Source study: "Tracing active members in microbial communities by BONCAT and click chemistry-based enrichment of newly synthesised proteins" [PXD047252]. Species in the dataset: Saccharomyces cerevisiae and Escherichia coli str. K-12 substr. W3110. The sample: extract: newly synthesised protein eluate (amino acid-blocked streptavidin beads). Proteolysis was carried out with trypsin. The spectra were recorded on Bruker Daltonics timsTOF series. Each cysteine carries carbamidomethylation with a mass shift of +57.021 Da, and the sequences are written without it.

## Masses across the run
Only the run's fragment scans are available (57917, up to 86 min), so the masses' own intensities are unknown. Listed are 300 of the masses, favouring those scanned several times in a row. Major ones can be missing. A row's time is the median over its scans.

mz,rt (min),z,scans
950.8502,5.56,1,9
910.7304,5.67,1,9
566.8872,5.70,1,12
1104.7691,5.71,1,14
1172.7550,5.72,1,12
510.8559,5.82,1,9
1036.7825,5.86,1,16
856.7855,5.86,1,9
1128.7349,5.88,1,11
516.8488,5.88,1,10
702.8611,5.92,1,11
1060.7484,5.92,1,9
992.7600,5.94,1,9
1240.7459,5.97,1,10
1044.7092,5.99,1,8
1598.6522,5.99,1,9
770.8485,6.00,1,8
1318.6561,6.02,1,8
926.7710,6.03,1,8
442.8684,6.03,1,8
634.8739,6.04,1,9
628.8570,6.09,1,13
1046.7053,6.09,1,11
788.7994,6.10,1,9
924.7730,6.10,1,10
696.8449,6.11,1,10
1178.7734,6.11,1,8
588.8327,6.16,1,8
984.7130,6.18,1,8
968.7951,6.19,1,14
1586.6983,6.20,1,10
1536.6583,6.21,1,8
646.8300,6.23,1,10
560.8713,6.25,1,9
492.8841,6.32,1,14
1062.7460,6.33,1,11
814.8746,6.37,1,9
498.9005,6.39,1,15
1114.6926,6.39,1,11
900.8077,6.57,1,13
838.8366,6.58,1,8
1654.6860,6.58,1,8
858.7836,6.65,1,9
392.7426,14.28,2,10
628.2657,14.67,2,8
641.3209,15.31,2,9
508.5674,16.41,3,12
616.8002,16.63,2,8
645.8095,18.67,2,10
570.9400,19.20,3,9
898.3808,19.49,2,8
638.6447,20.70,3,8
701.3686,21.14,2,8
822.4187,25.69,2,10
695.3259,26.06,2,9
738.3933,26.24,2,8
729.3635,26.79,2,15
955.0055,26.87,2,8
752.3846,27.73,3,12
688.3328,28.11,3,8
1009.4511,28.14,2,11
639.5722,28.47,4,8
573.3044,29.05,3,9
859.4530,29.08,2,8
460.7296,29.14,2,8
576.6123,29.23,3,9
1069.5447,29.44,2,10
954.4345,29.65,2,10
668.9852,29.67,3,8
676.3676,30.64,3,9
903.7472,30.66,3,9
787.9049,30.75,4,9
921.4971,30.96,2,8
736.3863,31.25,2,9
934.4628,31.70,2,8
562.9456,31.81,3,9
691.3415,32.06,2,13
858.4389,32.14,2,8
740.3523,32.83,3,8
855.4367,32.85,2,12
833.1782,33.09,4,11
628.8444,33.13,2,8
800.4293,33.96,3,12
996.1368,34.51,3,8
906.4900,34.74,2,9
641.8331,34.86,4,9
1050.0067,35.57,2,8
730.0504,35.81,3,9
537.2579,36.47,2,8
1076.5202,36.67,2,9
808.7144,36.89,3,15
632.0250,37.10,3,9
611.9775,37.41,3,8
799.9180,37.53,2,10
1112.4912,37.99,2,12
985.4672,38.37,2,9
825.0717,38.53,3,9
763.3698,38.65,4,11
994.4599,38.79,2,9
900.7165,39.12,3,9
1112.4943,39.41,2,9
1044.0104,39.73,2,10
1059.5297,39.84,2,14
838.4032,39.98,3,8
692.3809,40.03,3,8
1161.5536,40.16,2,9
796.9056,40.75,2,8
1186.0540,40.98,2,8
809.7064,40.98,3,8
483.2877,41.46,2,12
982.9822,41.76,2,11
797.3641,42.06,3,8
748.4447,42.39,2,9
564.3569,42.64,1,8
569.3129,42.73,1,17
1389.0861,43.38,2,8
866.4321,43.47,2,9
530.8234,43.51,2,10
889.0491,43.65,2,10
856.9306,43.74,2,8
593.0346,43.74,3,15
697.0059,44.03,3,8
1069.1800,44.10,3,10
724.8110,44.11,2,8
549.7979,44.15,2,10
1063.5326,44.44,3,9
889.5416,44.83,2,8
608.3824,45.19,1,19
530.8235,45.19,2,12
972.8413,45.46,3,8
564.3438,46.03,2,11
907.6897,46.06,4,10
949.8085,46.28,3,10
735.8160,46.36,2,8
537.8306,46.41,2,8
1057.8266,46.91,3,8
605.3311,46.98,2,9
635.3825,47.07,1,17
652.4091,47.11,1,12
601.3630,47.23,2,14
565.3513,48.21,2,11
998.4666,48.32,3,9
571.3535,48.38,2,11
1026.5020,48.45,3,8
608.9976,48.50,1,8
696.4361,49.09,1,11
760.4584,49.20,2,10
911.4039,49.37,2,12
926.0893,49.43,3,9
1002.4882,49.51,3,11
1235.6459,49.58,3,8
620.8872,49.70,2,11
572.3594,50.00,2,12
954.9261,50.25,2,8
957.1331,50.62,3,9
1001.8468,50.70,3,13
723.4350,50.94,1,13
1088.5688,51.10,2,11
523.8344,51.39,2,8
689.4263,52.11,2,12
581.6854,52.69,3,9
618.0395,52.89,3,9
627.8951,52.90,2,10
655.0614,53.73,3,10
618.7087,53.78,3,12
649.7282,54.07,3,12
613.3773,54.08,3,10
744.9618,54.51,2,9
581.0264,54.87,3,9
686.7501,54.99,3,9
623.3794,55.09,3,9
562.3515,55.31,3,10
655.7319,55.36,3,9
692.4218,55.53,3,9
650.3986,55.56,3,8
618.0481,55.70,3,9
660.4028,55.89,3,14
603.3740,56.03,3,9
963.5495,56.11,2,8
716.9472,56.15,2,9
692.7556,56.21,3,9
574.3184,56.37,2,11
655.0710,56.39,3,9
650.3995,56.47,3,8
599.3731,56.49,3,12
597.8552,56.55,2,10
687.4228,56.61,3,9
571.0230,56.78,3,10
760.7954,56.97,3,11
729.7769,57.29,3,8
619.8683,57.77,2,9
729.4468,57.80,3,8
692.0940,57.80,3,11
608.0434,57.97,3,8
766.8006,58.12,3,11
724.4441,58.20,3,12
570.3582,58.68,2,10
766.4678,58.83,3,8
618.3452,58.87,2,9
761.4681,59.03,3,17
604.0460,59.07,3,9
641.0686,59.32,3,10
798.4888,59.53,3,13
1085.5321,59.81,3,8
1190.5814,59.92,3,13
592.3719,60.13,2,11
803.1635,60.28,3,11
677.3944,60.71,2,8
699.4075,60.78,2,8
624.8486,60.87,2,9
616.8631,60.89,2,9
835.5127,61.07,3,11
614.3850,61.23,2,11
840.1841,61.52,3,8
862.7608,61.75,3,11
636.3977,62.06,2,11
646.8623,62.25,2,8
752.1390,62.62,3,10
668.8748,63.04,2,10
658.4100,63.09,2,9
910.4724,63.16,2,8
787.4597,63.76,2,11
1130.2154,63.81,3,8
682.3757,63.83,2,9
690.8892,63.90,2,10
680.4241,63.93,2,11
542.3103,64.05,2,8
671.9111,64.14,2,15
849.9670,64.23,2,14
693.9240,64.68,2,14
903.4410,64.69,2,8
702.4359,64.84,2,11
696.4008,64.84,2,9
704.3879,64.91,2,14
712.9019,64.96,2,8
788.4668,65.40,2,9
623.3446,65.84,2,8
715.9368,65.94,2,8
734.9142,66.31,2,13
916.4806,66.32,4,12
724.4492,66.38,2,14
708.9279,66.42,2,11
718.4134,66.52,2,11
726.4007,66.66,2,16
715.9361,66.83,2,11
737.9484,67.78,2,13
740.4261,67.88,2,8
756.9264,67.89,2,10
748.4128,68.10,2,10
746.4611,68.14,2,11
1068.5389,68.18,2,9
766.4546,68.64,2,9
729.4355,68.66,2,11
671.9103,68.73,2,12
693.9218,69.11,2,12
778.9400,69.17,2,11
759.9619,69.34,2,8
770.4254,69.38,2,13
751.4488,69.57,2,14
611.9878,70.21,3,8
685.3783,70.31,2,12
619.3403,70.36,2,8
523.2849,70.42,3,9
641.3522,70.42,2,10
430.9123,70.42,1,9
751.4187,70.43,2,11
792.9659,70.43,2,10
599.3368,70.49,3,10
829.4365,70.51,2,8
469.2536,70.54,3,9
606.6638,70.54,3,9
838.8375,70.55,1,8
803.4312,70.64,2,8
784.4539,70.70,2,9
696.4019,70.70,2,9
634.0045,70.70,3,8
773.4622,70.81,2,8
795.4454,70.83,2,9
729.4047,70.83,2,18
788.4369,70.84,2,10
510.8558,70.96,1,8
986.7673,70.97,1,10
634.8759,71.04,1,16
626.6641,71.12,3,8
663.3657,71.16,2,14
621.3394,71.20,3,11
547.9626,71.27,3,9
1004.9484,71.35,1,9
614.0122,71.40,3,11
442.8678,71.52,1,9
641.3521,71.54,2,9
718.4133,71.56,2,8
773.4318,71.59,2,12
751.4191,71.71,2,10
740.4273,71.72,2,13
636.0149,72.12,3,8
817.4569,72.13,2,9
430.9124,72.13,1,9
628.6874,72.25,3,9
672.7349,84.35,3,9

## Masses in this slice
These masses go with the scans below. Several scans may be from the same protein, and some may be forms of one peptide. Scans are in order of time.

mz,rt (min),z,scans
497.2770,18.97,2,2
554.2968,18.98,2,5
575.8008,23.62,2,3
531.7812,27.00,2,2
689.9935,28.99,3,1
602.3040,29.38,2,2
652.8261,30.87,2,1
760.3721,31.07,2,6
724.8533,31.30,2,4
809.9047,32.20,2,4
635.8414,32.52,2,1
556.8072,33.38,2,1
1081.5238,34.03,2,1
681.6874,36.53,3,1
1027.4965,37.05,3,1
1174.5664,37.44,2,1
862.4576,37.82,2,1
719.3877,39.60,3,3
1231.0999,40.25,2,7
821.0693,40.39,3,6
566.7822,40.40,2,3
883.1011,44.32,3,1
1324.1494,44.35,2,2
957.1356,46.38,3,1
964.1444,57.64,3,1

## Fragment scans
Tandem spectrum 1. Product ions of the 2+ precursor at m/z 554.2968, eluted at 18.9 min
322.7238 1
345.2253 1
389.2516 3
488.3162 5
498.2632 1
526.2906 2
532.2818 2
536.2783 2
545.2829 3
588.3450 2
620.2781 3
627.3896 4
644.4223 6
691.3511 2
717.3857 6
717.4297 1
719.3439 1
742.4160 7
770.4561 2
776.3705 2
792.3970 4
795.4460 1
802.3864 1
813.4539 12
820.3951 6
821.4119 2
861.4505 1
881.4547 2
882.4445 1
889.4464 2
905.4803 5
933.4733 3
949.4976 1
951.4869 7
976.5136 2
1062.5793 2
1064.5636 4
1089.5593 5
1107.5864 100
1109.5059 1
Candidate sequences: {"GGYADRVTLR": "99%"}
Source protein: Beta-galactosidase (lacZ, P00722)
Fragment matches: 389.2516 is y3, 488.3162 is y4, 545.2829 is prec-H2O^2, 620.2781 is b6, 627.3896 is y5-NH3, 644.4223 is y5, 691.3511 is a7, 719.3439 is b7, 742.4160 is y6-NH3, 792.3970 is a8, 802.3864 is b8-H2O, 813.4539 is y7-NH3, 820.3951 is b8, 905.4803 is a9, 933.4733 is b9, 976.5136 is y8-NH3, 1107.5864 is prec

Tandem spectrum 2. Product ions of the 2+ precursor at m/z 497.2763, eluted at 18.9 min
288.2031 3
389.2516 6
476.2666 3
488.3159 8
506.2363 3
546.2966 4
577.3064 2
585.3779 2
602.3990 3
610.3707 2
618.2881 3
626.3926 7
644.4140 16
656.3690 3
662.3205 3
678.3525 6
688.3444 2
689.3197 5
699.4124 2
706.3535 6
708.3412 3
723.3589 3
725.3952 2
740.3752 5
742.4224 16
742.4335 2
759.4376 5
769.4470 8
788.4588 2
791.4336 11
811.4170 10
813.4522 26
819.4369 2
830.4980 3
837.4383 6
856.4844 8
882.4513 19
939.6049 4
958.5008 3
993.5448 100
Against scan 1, the neutral mass is about 114.04 Da lighter. The peaks in common include scan 1's y3 and y4. Shifted by that mass: that scan's b6 to 506.2363 (b4 here), b8 to 706.3535 (b6 here), b9 to 819.4369 (b7 here).
Candidate sequences: {"YADRVTLR": "99%"}
Source protein: Beta-galactosidase (lacZ, P00722)
Fragment matches: 288.2031 is y2, 389.2516 is y3, 488.3159 is y4, 506.2363 is b4, 688.3444 is b6-H2O, 689.3197 is b6-NH3, 706.3535 is b6, 742.4224 is y6-NH3, 813.4522 is y7-NH3, 819.4369 is b7, 993.5448 is prec

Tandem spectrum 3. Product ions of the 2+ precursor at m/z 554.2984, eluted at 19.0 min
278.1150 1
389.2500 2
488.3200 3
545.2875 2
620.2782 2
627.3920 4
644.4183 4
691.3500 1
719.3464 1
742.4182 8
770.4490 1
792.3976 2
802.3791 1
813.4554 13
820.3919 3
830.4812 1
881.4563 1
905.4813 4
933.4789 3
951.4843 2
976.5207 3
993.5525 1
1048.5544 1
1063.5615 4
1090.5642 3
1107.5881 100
Same precursor as scan 1 and at about the same time. Recurring here: scan 1's b6, b7, b8, b9, y3, y4 and y5.
Candidate sequences: {"GGYADRVTLR": "99%"}
Source protein: Beta-galactosidase (lacZ, P00722)
Fragment matches: 278.1150 is b3, 389.2500 is y3, 488.3200 is y4, 545.2875 is prec-H2O^2, 620.2782 is b6, 627.3920 is y5-NH3, 644.4183 is y5, 691.3500 is a7, 719.3464 is b7, 742.4182 is y6-NH3, 792.3976 is a8, 802.3791 is b8-H2O, 813.4554 is y7-NH3, 820.3919 is b8, 830.4812 is y7, 905.4813 is a9, 933.4789 is b9, 976.5207 is y8-NH3, 993.5525 is y8, 1107.5881 is prec

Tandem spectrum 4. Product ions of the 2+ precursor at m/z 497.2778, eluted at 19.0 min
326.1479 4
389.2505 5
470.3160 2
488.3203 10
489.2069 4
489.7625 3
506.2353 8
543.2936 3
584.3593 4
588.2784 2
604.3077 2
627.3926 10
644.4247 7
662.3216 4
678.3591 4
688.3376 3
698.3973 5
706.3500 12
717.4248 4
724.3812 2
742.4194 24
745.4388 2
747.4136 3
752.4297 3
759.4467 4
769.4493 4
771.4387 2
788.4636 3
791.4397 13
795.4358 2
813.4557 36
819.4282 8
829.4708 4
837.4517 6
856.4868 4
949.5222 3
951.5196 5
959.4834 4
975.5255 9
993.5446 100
The same precursor as scan 2 and at about the same time. Recurring here: scan 2's b4, b6, b7, y3 and y4.
Candidate sequences: {"YADRVTLR": "99%"}
Source protein: Beta-galactosidase (lacZ, P00722)
Fragment matches: 389.2505 is y3, 488.3203 is y4, 489.2069 is b4-NH3, 506.2353 is b4, 588.2784 is b5-NH3, 627.3926 is y5-NH3, 644.4247 is y5, 678.3591 is a6, 688.3376 is b6-H2O, 706.3500 is b6, 742.4194 is y6-NH3, 759.4467 is y6, 791.4397 is a7, 813.4557 is y7-NH3, 819.4282 is b7, 993.5446 is prec

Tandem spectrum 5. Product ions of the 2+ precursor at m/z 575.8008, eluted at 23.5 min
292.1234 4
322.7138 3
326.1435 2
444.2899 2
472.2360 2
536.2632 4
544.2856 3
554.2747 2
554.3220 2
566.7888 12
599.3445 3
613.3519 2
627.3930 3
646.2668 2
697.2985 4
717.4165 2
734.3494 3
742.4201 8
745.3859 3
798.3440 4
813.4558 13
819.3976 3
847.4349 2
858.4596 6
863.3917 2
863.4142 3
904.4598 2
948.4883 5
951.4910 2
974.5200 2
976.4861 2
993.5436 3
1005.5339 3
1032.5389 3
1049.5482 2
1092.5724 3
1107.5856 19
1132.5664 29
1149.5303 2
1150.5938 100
Candidate sequences: {"[Carbamyl]-GGYADRVTLR": "35%"}
Source protein: Beta-galactosidase (lacZ, P00722), if the peptide is right
Fragment matches: 322.7138 is y5^2, 566.7888 is prec-H2O^2, 627.3930 is y5-NH3, 646.2668 is b6-NH3, 742.4201 is y6-NH3, 813.4558 is y7-NH3, 863.3917 is b8, 948.4883 is a9, 976.4861 is b9, 993.5436 is y8, 1032.5389 is y9-H2O, 1150.5938 is prec

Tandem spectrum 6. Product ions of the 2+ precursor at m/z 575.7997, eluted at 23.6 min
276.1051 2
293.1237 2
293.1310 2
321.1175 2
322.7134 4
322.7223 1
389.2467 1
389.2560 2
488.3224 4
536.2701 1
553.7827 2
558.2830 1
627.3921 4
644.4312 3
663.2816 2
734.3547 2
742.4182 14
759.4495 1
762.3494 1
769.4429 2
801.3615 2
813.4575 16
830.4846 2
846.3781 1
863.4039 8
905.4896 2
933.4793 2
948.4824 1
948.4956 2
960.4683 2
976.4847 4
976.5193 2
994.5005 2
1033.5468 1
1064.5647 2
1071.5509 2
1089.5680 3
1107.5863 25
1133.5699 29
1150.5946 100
Against scan 3, the neutral mass is about 43.00 Da heavier. The peaks in common include that scan's y3, y4, y5 and y7. Moved by the same mass: that scan's b3 to 321.1175, b6 to 663.2816, b7 to 762.3494, b8 to 863.4039, b9 to 976.4847.
Candidate sequences: {"[Carbamyl]-GGYADRVTLR": "85%"}
Source protein: Beta-galactosidase (lacZ, P00722)
Fragment matches: 293.1237 is a3, 321.1175 is b3, 322.7134 is y5^2, 389.2467 is y3, 488.3224 is y4, 627.3921 is y5-NH3, 644.4312 is y5, 663.2816 is b6, 734.3547 is a7, 742.4182 is y6-NH3, 759.4495 is y6, 762.3494 is b7, 813.4575 is y7-NH3, 830.4846 is y7, 846.3781 is b8-NH3, 863.4039 is b8, 948.4956 is a9, 976.4847 is b9, 976.5193 is y8-NH3, 1033.5468 is y9-NH3, 1150.5946 is prec

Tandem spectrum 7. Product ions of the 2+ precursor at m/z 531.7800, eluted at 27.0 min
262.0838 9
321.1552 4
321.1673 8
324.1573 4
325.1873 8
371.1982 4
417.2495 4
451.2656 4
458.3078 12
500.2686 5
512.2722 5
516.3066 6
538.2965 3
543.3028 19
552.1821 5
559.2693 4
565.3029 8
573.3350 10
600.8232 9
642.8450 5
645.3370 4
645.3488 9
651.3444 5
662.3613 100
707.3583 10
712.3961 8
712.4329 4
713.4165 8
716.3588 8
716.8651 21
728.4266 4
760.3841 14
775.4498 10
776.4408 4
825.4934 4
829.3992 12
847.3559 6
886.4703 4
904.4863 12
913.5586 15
Candidate sequences: {"SAEIPNIYR": "50%", "SAEIPNLYR": "50%"}
Leucine and isoleucine cannot be told apart here.
Source protein: Beta-galactosidase (lacZ, P00722)
Fragment matches under the best match: 321.1552 is y2-NH3, 325.1873 is int. IPN, 451.2656 is y3, 565.3029 is y4, 645.3370 is y5-NH3, 662.3613 is y5, 775.4498 is y6, 886.4703 is y7-H2O, 904.4863 is y7

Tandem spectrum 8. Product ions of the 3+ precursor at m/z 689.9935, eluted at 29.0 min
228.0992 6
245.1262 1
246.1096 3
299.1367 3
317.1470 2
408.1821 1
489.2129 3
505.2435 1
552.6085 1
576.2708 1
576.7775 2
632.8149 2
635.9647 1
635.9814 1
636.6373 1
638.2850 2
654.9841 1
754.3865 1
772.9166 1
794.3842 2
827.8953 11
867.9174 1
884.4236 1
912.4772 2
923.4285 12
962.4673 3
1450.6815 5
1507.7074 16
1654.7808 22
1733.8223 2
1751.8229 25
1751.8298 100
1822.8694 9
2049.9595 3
Candidate sequences: {"SGTAPFGGEIIDERGGYADR": "99%"}
Source protein: Beta-galactosidase (lacZ, P00722)
Fragment matches: 228.0992 is b3-H2O, 245.1262 is int. PF, 246.1096 is b3, 299.1367 is b4-H2O, 317.1470 is b4, 576.2708 is y10^2, 632.8149 is y11^2, 638.2850 is y6, 794.3842 is y7, 827.8953 is y15^2, 867.9174 is y16-NH3^2, 923.4285 is y8, 962.4673 is y18^2, 1450.6815 is y13, 1507.7074 is y14, 1654.7808 is y15, 1733.8223 is y16-H2O, 1751.8298 is y16, 1822.8694 is y17

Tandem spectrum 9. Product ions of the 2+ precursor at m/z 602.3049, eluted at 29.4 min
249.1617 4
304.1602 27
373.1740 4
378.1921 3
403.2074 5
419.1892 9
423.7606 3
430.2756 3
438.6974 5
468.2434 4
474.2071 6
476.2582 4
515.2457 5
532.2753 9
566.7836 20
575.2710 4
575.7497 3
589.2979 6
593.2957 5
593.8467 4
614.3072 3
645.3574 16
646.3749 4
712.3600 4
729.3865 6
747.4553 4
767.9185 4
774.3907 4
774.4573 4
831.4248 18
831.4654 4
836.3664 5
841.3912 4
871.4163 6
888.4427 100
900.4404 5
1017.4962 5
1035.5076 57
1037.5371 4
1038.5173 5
Candidate sequences: {"APFGGEIIDER": "99%"}
Source protein: Beta-galactosidase (lacZ, P00722)
Fragment matches: 304.1602 is y2, 419.1892 is y3, 515.2457 is y4-NH3, 532.2753 is y4, 566.7836 is y10^2, 593.2957 is prec-H2O^2, 645.3574 is y5, 774.3907 is y6, 831.4248 is y7, 871.4163 is y8-NH3, 888.4427 is y8, 900.4404 is b9, 1017.4962 is y9-H2O, 1035.5076 is y9

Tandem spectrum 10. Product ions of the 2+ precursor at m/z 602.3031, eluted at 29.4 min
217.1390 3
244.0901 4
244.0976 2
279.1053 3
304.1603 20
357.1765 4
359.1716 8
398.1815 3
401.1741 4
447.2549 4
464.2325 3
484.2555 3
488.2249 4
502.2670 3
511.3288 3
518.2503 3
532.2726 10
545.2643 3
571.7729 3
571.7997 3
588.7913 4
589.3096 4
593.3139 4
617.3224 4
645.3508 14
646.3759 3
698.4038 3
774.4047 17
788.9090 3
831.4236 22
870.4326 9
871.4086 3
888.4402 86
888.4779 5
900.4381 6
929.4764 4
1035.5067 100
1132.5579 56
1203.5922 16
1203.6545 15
Same precursor as scan 9 and at about the same time. Recurring here: scan 9's b9, y2, y4, y5, y6, y7, y8 and y9.
Candidate sequences: {"APFGGEIIDER": "99%"}
Source protein: Beta-galactosidase (lacZ, P00722)
Fragment matches: 244.0901 is int. GGE, 304.1603 is y2, 357.1765 is int. GGEI, 359.1716 is int. PFGG, 401.1741 is y3-H2O, 518.2503 is y9^2, 532.2726 is y4, 645.3508 is y5, 774.4047 is y6, 831.4236 is y7, 870.4326 is y8-H2O, 871.4086 is y8-NH3, 888.4402 is y8, 900.4381 is b9, 1035.5067 is y9, 1132.5579 is y10, 1203.5922 is prec

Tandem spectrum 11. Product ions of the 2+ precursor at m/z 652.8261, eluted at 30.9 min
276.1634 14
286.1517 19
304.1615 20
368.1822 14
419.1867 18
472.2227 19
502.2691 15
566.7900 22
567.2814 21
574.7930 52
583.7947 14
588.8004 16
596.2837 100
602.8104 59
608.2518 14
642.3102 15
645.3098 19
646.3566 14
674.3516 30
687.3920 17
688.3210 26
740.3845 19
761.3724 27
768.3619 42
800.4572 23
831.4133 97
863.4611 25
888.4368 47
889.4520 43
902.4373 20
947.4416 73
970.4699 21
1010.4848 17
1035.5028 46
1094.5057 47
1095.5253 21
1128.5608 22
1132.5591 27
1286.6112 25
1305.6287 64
Relative to scan 9, the neutral mass is about 101.04 Da heavier. The peaks in common include that scan's y2, y3, y7, y8, y9 and y10^2.
Candidate sequences: {"TAPFGGEIIDER": "99%"}
Source protein: Beta-galactosidase (lacZ, P00722)
Fragment matches: 286.1517 is y2-H2O, 304.1615 is y2, 419.1867 is y3, 566.7900 is y10^2, 831.4133 is y7, 888.4368 is y8, 1035.5028 is y9, 1132.5591 is y10

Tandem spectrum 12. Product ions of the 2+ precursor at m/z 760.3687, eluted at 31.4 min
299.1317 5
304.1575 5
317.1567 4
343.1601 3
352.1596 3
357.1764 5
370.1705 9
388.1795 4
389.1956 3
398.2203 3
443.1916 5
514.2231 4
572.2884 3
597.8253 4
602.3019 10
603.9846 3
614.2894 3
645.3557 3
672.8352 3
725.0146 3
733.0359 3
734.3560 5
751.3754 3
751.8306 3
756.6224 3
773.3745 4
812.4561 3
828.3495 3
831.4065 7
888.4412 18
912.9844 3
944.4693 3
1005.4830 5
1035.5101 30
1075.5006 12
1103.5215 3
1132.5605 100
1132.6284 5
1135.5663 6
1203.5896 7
Against scan 11, the neutral mass is about 215.09 Da heavier. Recurring here: scan 11's y2, y7, y8, y9 and y10.
Candidate sequences: {"ASGTAPFGGEIIDER": "99%"}
Source protein: Beta-galactosidase (lacZ, P00722)
Fragment matches: 299.1317 is b4-H2O, 304.1575 is y2, 357.1764 is int. GGEI, 370.1705 is b5-H2O, 388.1795 is b5, 602.3019 is y11^2, 614.2894 is b7-H2O, 645.3557 is y5, 672.8352 is y13-NH3^2, 751.3754 is prec-H2O^2, 831.4065 is y7, 888.4412 is y8, 1035.5101 is y9, 1132.5605 is y10, 1203.5896 is y11

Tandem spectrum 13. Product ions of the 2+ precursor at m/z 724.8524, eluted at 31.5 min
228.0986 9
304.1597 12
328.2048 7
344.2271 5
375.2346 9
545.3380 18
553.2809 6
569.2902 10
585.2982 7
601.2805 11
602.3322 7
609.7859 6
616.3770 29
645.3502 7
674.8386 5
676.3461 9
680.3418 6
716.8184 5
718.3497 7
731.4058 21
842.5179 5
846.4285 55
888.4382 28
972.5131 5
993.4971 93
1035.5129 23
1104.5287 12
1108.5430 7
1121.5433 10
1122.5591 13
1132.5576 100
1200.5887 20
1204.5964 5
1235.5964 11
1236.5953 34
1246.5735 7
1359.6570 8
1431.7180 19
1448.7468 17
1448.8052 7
Against scan 12, this peptide measures about 71.03 Da lighter. Shared peaks include that scan's y2, y5, y8, y9 and y10.
Candidate sequences: {"SGTAPFGGEIIDER": "90%"}
Source protein: Beta-galactosidase (lacZ, P00722)
Fragment matches: 228.0986 is b3-H2O, 304.1597 is y2, 645.3502 is y5, 888.4382 is y8, 1035.5129 is y9, 1132.5576 is y10

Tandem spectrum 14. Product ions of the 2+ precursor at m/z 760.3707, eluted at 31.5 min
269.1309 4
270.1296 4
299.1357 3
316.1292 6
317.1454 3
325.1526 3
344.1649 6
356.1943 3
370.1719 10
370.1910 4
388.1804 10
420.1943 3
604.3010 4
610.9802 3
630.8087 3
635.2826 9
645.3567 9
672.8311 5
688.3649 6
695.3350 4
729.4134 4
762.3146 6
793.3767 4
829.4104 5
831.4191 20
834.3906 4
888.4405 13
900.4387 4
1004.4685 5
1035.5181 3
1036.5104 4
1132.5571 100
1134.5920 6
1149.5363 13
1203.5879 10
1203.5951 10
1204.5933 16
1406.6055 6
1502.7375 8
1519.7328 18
Same precursor as scan 12 and at about the same time. The peaks in common include that scan's b5, y5, y7, y8, y9, y10 and y11.
Candidate sequences: {"ASGTAPFGGEIIDER": "90%"}
Source protein: Beta-galactosidase (lacZ, P00722)
Fragment matches: 299.1357 is b4-H2O, 317.1454 is b4, 370.1719 is b5-H2O, 388.1804 is b5, 645.3567 is y5, 672.8311 is y13-NH3^2, 831.4191 is y7, 888.4405 is y8, 1035.5181 is y9, 1132.5571 is y10, 1203.5951 is y11, 1519.7328 is prec

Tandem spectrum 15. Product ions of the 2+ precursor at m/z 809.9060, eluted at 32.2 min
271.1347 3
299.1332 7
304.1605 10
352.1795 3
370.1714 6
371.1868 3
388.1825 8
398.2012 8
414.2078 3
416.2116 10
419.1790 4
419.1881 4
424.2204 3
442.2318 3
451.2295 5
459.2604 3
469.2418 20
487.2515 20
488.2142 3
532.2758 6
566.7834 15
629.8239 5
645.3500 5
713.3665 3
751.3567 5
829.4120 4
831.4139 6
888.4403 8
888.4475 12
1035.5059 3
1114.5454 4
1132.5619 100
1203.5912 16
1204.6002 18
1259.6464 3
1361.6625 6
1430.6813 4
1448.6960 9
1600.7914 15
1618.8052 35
Relative to scan 14, this peptide measures about 99.07 Da heavier. Recurring here: scan 14's y5, y7, y8, y9, y10 and y11. Shifted by that mass: scan 14's b4 to 416.2116 (b5 here), b5 to 487.2515 (b6 here).
Candidate sequences: {"VASGTAPFGGEIIDER": "99%"}
Source protein: Beta-galactosidase (lacZ, P00722)
Fragment matches: 304.1605 is y2, 398.2012 is b5-H2O, 416.2116 is b5, 419.1881 is y3, 469.2418 is b6-H2O, 487.2515 is b6, 488.2142 is int. PFGGE, 532.2758 is y4, 566.7834 is y10^2, 645.3500 is y5, 713.3665 is b8-H2O, 751.3567 is y15-H2O^2, 831.4139 is y7, 888.4403 is y8, 1035.5059 is y9, 1114.5454 is y10-H2O, 1132.5619 is y10, 1203.5912 is y11, 1204.6002 is y11 iso1, 1361.6625 is y13, 1430.6813 is y14-H2O, 1448.6960 is y14, 1618.8052 is prec

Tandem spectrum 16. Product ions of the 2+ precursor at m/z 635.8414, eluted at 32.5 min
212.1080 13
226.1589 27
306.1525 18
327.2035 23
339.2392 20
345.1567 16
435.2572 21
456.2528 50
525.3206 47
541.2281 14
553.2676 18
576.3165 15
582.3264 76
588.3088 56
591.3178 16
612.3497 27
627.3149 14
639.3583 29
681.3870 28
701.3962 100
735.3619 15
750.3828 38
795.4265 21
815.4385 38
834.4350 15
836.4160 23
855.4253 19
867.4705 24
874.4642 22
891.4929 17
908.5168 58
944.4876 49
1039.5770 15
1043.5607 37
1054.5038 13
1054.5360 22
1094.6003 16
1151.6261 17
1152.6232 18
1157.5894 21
Candidate sequences: {"LNVENPKLWSA": "99%"}
Source protein: Beta-galactosidase (lacZ, P00722)
Fragment matches: 327.2035 is b3, 339.2392 is int. PKL, 345.1567 is y3-H2O, 456.2528 is b4, 525.3206 is int. PKLW, 553.2676 is b5-NH3, 591.3178 is b10^2, 612.3497 is int. PKLWS, 701.3962 is y6, 795.4265 is b7, 815.4385 is y7, 891.4929 is b8-NH3, 908.5168 is b8, 944.4876 is y8, 1043.5607 is y9, 1094.6003 is b9, 1157.5894 is y10

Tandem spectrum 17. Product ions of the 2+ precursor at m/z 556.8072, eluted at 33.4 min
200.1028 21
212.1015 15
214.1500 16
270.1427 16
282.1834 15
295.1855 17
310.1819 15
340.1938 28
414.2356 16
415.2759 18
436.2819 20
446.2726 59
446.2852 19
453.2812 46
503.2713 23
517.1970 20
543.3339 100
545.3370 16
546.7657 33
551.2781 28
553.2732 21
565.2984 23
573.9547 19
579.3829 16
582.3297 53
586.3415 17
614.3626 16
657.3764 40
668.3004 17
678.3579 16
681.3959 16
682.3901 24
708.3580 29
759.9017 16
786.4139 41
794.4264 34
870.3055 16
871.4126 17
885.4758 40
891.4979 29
Against scan 16, this peptide measures about 158.07 Da lighter. Shifted by that mass: that scan's y6 to 543.3339 (y4 here), y7 to 657.3764 (y5 here), y8 to 786.4139 (y6 here), y9 to 885.4758 (y7 here).
Candidate sequences: {"LNVENPKLW": "99%"}
Source protein: Beta-galactosidase (lacZ, P00722)
Fragment matches: 310.1819 is b3-NH3, 446.2726 is y3, 453.2812 is int. NPKL, 543.3339 is y4, 657.3764 is y5, 786.4139 is y6, 885.4758 is y7, 891.4979 is b8-NH3

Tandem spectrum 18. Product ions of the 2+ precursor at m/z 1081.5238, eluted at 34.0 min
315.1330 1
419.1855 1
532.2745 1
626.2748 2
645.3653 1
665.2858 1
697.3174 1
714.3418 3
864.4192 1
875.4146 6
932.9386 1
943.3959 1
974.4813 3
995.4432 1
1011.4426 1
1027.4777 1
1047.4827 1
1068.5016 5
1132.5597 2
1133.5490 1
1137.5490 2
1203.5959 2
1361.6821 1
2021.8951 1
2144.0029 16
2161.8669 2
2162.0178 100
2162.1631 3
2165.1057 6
Compared with scan 15, the neutral mass is about 543.24 Da heavier. The peaks in common include scan 15's y3, y4, y5, y10, y11 and y13.
Candidate sequences: {"QGETQVASGTAPFGGEIIDER": "90%"}
Source protein: Beta-galactosidase (lacZ, P00722)
Fragment matches: 315.1330 is b3, 419.1855 is y3, 532.2745 is y4, 626.2748 is b6-NH3, 645.3653 is y5, 697.3174 is b7-NH3, 714.3418 is b7, 1132.5597 is y10, 1203.5959 is y11, 1361.6821 is y13

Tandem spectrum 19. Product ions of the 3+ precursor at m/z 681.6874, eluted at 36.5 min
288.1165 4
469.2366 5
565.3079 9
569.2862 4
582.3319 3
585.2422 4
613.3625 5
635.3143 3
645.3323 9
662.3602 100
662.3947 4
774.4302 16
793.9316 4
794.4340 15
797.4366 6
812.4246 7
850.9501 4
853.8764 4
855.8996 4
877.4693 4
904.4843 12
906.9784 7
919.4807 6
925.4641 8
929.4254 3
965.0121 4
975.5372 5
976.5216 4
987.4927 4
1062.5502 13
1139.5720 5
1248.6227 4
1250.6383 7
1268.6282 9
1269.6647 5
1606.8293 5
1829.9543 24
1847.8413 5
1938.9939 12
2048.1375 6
Candidate sequences: {"NVENPKLWSAEIPNLYR": "50%", "NVENPKLWSAEIPNIYR": "50%"}
Leucine and isoleucine cannot be told apart here.
Source protein: Beta-galactosidase (lacZ, P00722)
Fragment matches under the best match: 288.1165 is int. SAE, 469.2366 is int. ENPK, 565.3079 is y4, 645.3323 is y5-NH3, 662.3602 is y5, 793.9316 is y13^2, 850.9501 is y14^2, 904.4843 is y7, 906.9784 is y15-NH3^2, 965.0121 is y16^2, 975.5372 is y8, 1062.5502 is y9, 1139.5720 is b10, 1248.6227 is y10, 1250.6383 is b11-H2O, 1268.6282 is b11, 1829.9543 is y15

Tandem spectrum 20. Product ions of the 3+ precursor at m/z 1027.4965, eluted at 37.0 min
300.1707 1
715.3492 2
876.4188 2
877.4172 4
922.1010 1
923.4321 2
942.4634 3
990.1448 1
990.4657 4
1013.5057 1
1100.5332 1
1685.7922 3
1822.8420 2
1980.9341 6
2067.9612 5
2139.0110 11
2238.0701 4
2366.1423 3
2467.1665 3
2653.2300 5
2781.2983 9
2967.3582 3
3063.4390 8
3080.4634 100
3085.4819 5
Candidate sequences: {"LWQGETQVASGTAPFGGEIIDERGGYADR": "90%"}
Source protein: Beta-galactosidase (lacZ, P00722)
Fragment matches: 300.1707 is b2, 715.3492 is b6, 876.4188 is y16^2, 923.4321 is y8, 942.4634 is b8, 1013.5057 is b9, 1100.5332 is b10, 1822.8420 is y17, 1980.9341 is y19, 2067.9612 is y20, 2139.0110 is y21, 2238.0701 is y22, 2366.1423 is y23, 2467.1665 is y24, 2653.2300 is y26, 2781.2983 is y27, 2967.3582 is y28, 3080.4634 is prec

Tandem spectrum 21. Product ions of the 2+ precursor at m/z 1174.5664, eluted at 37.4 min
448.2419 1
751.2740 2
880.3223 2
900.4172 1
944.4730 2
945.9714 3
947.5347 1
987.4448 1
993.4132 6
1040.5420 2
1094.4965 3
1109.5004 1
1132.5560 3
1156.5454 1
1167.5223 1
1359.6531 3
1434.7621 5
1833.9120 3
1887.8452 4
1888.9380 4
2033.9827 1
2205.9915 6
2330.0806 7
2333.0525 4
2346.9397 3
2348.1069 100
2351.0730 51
Candidate sequences: {"WQGETQVASGTAPFGGEIIDER": "60%"}
Source protein: Beta-galactosidase (lacZ, P00722), if the peptide is right
Fragment matches: 900.4172 is b8, 987.4448 is b9, 1132.5560 is y10, 2033.9827 is y20, 2348.1069 is prec

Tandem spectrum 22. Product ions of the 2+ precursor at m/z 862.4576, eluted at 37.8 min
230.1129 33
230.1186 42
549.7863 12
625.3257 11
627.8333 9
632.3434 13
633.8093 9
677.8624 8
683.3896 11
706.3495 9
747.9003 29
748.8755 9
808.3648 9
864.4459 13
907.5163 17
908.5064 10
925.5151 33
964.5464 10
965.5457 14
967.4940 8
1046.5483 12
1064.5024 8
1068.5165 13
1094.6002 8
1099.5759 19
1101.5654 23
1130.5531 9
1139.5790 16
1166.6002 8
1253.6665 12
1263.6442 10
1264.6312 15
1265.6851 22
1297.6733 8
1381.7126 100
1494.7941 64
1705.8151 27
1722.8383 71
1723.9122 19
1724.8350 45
Candidate sequences: {"LNVENPKLWSAEIPN": "45%"}
Source protein: Beta-galactosidase (lacZ, P00722), if the peptide is right
Fragment matches: 230.1129 is y2, 683.3896 is int. PKLWSA, 747.9003 is b13^2, 1094.6002 is b9, 1381.7126 is b12, 1494.7941 is b13

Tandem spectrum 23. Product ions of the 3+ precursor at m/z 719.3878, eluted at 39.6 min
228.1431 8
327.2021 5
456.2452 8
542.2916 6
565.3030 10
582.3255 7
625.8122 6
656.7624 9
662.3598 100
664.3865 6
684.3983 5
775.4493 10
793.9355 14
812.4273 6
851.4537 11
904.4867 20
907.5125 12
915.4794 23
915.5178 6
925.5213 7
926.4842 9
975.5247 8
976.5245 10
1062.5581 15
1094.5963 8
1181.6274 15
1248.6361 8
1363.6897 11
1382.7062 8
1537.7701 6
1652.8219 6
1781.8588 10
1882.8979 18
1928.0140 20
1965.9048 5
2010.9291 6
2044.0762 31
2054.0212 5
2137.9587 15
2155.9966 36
Candidate sequences: {"LNVENPKLWSAEIPNLYR": "50%", "LNVENPKLWSAEIPNIYR": "50%"}
Leucine and isoleucine cannot be told apart here.
Source protein: Beta-galactosidase (lacZ, P00722)
Fragment matches under the best match: 327.2021 is b3, 456.2452 is b4, 565.3030 is y4, 662.3598 is y5, 775.4493 is y6, 793.9355 is y13^2, 904.4867 is y7, 915.4794 is y15^2, 975.5247 is y8, 976.5245 is y8 iso1, 1062.5581 is y9, 1094.5963 is b9, 1181.6274 is b10, 1248.6361 is y10, 1363.6897 is b12-H2O

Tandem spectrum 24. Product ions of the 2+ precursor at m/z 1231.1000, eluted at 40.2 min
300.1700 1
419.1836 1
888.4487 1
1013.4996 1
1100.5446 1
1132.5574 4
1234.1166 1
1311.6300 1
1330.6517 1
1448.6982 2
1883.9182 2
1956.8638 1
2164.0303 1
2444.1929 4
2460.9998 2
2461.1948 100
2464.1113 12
Relative to scan 18, this peptide measures about 299.15 Da heavier. The peaks in common include that scan's y3 and y10. Shifted by that mass: scan 18's b7 to 1013.4996 (b9 here).
Candidate sequences: {"LWQGETQVASGTAPFGGEIIDER": "90%"}
Source protein: Beta-galactosidase (lacZ, P00722)
Fragment matches: 300.1700 is b2, 419.1836 is y3, 888.4487 is y8, 1013.4996 is b9, 1100.5446 is b10, 1132.5574 is y10, 1311.6300 is b13-H2O, 1448.6982 is y14, 2461.1948 is prec

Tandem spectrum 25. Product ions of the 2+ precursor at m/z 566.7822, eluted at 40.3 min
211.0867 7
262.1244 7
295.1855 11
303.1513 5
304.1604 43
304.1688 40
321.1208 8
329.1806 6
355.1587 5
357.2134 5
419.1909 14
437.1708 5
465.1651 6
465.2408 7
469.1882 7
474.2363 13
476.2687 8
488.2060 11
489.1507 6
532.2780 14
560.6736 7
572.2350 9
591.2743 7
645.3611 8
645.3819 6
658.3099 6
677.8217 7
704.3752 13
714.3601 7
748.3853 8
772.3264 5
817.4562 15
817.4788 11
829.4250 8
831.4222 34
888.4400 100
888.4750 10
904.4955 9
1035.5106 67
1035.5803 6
Against scan 10, this peptide measures about 71.04 Da lighter. Recurring here: scan 10's y2, y4, y5, y7, y8 and y9.
Candidate sequences: {"PFGGEIIDER": "99%"}
Source protein: Beta-galactosidase (lacZ, P00722)
Fragment matches: 304.1604 is y2, 419.1909 is y3, 488.2060 is b5, 532.2780 is y4, 645.3611 is y5, 829.4250 is b8, 831.4222 is y7, 888.4400 is y8, 1035.5106 is y9

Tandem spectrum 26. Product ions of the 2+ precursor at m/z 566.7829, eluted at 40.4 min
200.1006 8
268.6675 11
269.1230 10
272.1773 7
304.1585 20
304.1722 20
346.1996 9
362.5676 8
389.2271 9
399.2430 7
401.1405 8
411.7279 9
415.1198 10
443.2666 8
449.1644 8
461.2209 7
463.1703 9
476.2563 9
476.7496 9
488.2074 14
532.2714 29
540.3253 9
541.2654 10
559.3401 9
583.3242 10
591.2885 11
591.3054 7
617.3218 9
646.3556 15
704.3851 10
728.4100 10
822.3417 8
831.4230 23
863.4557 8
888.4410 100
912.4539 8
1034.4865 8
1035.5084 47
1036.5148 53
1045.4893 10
Same precursor as scan 25 and at about the same time. Recurring here: scan 25's b5, y2, y4, y7, y8 and y9.
Candidate sequences: {"PFGGEIIDER": "99%"}
Source protein: Beta-galactosidase (lacZ, P00722)
Fragment matches: 304.1585 is y2, 488.2074 is b5, 532.2714 is y4, 831.4230 is y7, 888.4410 is y8, 1035.5084 is y9, 1036.5148 is y9 iso1

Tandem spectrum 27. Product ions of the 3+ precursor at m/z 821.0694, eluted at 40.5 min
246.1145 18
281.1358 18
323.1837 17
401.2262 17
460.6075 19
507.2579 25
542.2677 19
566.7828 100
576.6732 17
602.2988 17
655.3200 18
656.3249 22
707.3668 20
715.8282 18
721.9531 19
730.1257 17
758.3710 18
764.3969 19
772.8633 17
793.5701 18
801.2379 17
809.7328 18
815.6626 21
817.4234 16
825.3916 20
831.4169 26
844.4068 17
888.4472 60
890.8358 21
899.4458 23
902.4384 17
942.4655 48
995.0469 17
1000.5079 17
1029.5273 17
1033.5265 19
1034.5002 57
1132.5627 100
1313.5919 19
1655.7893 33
Against scan 15, the neutral mass is about 842.39 Da heavier. Shared peaks include that scan's y7, y8, y10 and y10^2.
Candidate sequences: {"LWQGETQVASGTAPFGGEIIDER": "90%"}
Source protein: Beta-galactosidase (lacZ, P00722)
Fragment matches: 323.1837 is y5^2, 566.7828 is y10^2, 602.2988 is y11^2, 825.3916 is b7-H2O, 831.4169 is y7, 888.4472 is y8, 942.4655 is b8, 1132.5627 is y10

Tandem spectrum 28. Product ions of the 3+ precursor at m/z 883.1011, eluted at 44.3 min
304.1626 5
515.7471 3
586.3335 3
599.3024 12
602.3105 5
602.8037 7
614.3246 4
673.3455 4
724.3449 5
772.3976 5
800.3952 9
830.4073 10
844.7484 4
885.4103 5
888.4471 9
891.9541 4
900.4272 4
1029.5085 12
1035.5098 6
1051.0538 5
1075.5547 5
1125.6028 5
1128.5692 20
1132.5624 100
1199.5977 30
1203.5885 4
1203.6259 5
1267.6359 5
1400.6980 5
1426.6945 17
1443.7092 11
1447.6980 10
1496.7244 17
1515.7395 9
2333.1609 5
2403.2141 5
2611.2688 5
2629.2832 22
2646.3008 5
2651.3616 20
Against scan 27, this peptide measures about 186.10 Da heavier. The peaks in common include that scan's y8, y10 and y11^2. Moved by the same mass: scan 27's b8 to 1128.5692 (b10 here).
Candidate sequences: {"VSLWQGETQVASGTAPFGGEIIDER": "90%"}
Source protein: Beta-galactosidase (lacZ, P00722)
Fragment matches: 304.1626 is y2, 586.3335 is a5, 602.3105 is y11^2, 614.3246 is b5, 772.3976 is a7, 800.3952 is b7, 888.4471 is y8, 1029.5085 is b9, 1035.5098 is y9, 1128.5692 is b10, 1132.5624 is y10, 1199.5977 is b11, 1203.5885 is y11, 1426.6945 is b14-H2O, 1515.7395 is b15

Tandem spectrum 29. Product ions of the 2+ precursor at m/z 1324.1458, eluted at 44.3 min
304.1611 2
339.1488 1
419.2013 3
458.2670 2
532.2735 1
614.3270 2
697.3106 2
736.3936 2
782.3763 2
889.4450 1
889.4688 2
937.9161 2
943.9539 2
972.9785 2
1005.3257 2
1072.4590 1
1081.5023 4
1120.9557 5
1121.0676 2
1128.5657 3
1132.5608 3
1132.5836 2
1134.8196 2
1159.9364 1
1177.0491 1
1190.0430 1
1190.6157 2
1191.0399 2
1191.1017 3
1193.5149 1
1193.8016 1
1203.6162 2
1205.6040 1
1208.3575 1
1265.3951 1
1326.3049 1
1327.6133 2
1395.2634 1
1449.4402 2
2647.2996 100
The same neutral mass as scan 28, in a different charge state and at about the same time. The peaks in common include that scan's b5, b10, y2 and y10.
Candidate sequences: {"VSLWQGETQVASGTAPFGGEIIDER": "90%"}
Source protein: Beta-galactosidase (lacZ, P00722)
Fragment matches: 304.1611 is y2, 532.2735 is y4, 614.3270 is b5, 782.3763 is b7-H2O, 1128.5657 is b10, 1132.5608 is y10, 2647.2996 is prec

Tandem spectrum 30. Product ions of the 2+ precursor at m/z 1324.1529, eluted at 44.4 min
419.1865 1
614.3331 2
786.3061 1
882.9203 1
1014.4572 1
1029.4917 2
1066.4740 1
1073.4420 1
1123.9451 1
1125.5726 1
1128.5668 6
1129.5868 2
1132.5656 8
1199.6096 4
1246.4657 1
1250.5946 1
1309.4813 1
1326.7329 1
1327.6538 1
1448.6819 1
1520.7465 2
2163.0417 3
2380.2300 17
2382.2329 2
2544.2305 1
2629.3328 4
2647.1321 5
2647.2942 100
The same neutral mass as scan 28, in a different charge state and at about the same time. Shared peaks include that scan's b5, b9, b10, b11 and y10.
Candidate sequences: {"VSLWQGETQVASGTAPFGGEIIDER": "90%"}
Source protein: Beta-galactosidase (lacZ, P00722)
Fragment matches: 419.1865 is y3, 614.3331 is b5, 1029.4917 is b9, 1128.5668 is b10, 1132.5656 is y10, 1199.6096 is b11, 1448.6819 is y14, 2647.2942 is prec

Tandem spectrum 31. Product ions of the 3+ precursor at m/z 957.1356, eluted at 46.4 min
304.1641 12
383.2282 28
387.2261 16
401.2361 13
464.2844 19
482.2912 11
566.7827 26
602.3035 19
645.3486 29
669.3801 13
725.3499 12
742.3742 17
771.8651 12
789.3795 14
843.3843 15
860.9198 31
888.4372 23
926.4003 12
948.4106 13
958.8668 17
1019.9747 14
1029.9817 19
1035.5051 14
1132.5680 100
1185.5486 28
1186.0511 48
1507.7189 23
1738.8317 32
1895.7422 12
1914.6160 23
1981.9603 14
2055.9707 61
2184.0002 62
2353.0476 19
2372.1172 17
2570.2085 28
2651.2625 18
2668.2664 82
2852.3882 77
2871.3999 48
Candidate sequences: {"VTVSLWQGETQVASGTAPFGGEIIDER with a sodium ion in place of a proton (+21.982 Da); the site is not settled": "40%"}
Source protein: Beta-galactosidase (lacZ, P00722), if the peptide is right
Fragment matches: 304.1641 is y2, 387.2261 is b4, 401.2361 is int. TVSL, 482.2912 is b5-H2O, 566.7827 is y10^2, 602.3035 is y11^2, 645.3486 is y5, 888.4372 is y8, 1019.9747 is y20-NH3^2, 1035.5051 is y9, 1132.5680 is y10, 1185.5486 is y22^2, 1186.0511 is y22^2 iso1, 1981.9603 is b19, 2055.9707 is y20, 2184.0002 is y21, 2353.0476 is y22-NH3, 2570.2085 is y24, 2651.2625 is y25-H2O

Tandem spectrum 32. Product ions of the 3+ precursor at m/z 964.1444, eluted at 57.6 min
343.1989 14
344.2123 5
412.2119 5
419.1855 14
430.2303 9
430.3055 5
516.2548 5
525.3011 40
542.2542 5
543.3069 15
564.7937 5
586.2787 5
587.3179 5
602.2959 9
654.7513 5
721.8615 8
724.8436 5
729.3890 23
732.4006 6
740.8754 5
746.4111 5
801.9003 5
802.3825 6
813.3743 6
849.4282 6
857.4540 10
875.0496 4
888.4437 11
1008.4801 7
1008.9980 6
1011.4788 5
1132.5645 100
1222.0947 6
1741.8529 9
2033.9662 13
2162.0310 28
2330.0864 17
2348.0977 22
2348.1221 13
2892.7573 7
Candidate sequences: {"[Carbamyl]-VTVSLWQGETQVASGTAPFGGEIIDER": "40%"}
Source protein: Beta-galactosidase (lacZ, P00722), if the peptide is right
Fragment matches: 343.1989 is b3, 412.2119 is b4-H2O, 419.1855 is y3, 430.2303 is b4, 525.3011 is b5-H2O, 543.3069 is b5, 602.2959 is y11^2, 724.8436 is y14^2, 729.3890 is b6, 857.4540 is b7, 888.4437 is y8, 1008.4801 is y20-H2O^2, 1008.9980 is y20-NH3^2, 1132.5645 is y10, 1222.0947 is y23-H2O^2, 1741.8529 is b17-NH3, 2033.9662 is y20, 2162.0310 is y21, 2330.0864 is y22-H2O, 2348.1221 is y22

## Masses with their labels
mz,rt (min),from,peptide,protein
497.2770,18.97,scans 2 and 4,YADRVTLR,lacZ
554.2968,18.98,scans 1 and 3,GGYADRVTLR,lacZ
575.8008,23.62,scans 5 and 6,[Carbamyl]-GGYADRVTLR,lacZ
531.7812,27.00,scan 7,SAEIPNIYR (I or L uncertain),lacZ
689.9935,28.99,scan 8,SGTAPFGGEIIDERGGYADR,lacZ
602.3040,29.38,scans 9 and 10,APFGGEIIDER,lacZ
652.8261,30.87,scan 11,TAPFGGEIIDER,lacZ
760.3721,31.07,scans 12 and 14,ASGTAPFGGEIIDER,lacZ
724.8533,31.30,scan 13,SGTAPFGGEIIDER,lacZ
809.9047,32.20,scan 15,VASGTAPFGGEIIDER,lacZ
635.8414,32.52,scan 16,LNVENPKLWSA,lacZ
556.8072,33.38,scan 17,LNVENPKLW,lacZ
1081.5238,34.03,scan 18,QGETQVASGTAPFGGEIIDER,lacZ
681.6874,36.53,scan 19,NVENPKLWSAEIPNLYR (I or L uncertain),lacZ
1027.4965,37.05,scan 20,LWQGETQVASGTAPFGGEIIDERGGYADR,lacZ
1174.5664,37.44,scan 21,WQGETQVASGTAPFGGEIIDER (uncertain),"lacZ, if the peptide is right"
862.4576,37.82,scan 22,LNVENPKLWSAEIPN (only a guess),"lacZ, if the peptide is right"
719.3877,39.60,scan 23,LNVENPKLWSAEIPNLYR (I or L uncertain),lacZ
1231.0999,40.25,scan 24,LWQGETQVASGTAPFGGEIIDER,lacZ
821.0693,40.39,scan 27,LWQGETQVASGTAPFGGEIIDER,lacZ
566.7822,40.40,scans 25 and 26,PFGGEIIDER,lacZ
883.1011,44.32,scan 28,VSLWQGETQVASGTAPFGGEIIDER,lacZ
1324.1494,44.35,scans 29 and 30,VSLWQGETQVASGTAPFGGEIIDER,lacZ
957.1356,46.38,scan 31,"VTVSLWQGETQVASGTAPFGGEIIDER plus a sodium ion in place of a proton (+21.982 Da), site not determined (only a guess)","lacZ, if the peptide is right"
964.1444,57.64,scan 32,[Carbamyl]-VTVSLWQGETQVASGTAPFGGEIIDER (only a guess),"lacZ, if the peptide is right"

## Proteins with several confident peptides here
- Scans 1, 2, 3, 4, 6, 7, 8, 9, 10, 11, 12, 13, 14, 15, 16, 17, 18, 19, 20, 23, 24, 25, 26, 27, 28, 29 and 30: 18 peptides of Beta-galactosidase (lacZ, P00722). These scans cover residues 259-311 of its 1024 residues. Scans 5, 21, 22, 31 and 32 may belong here too.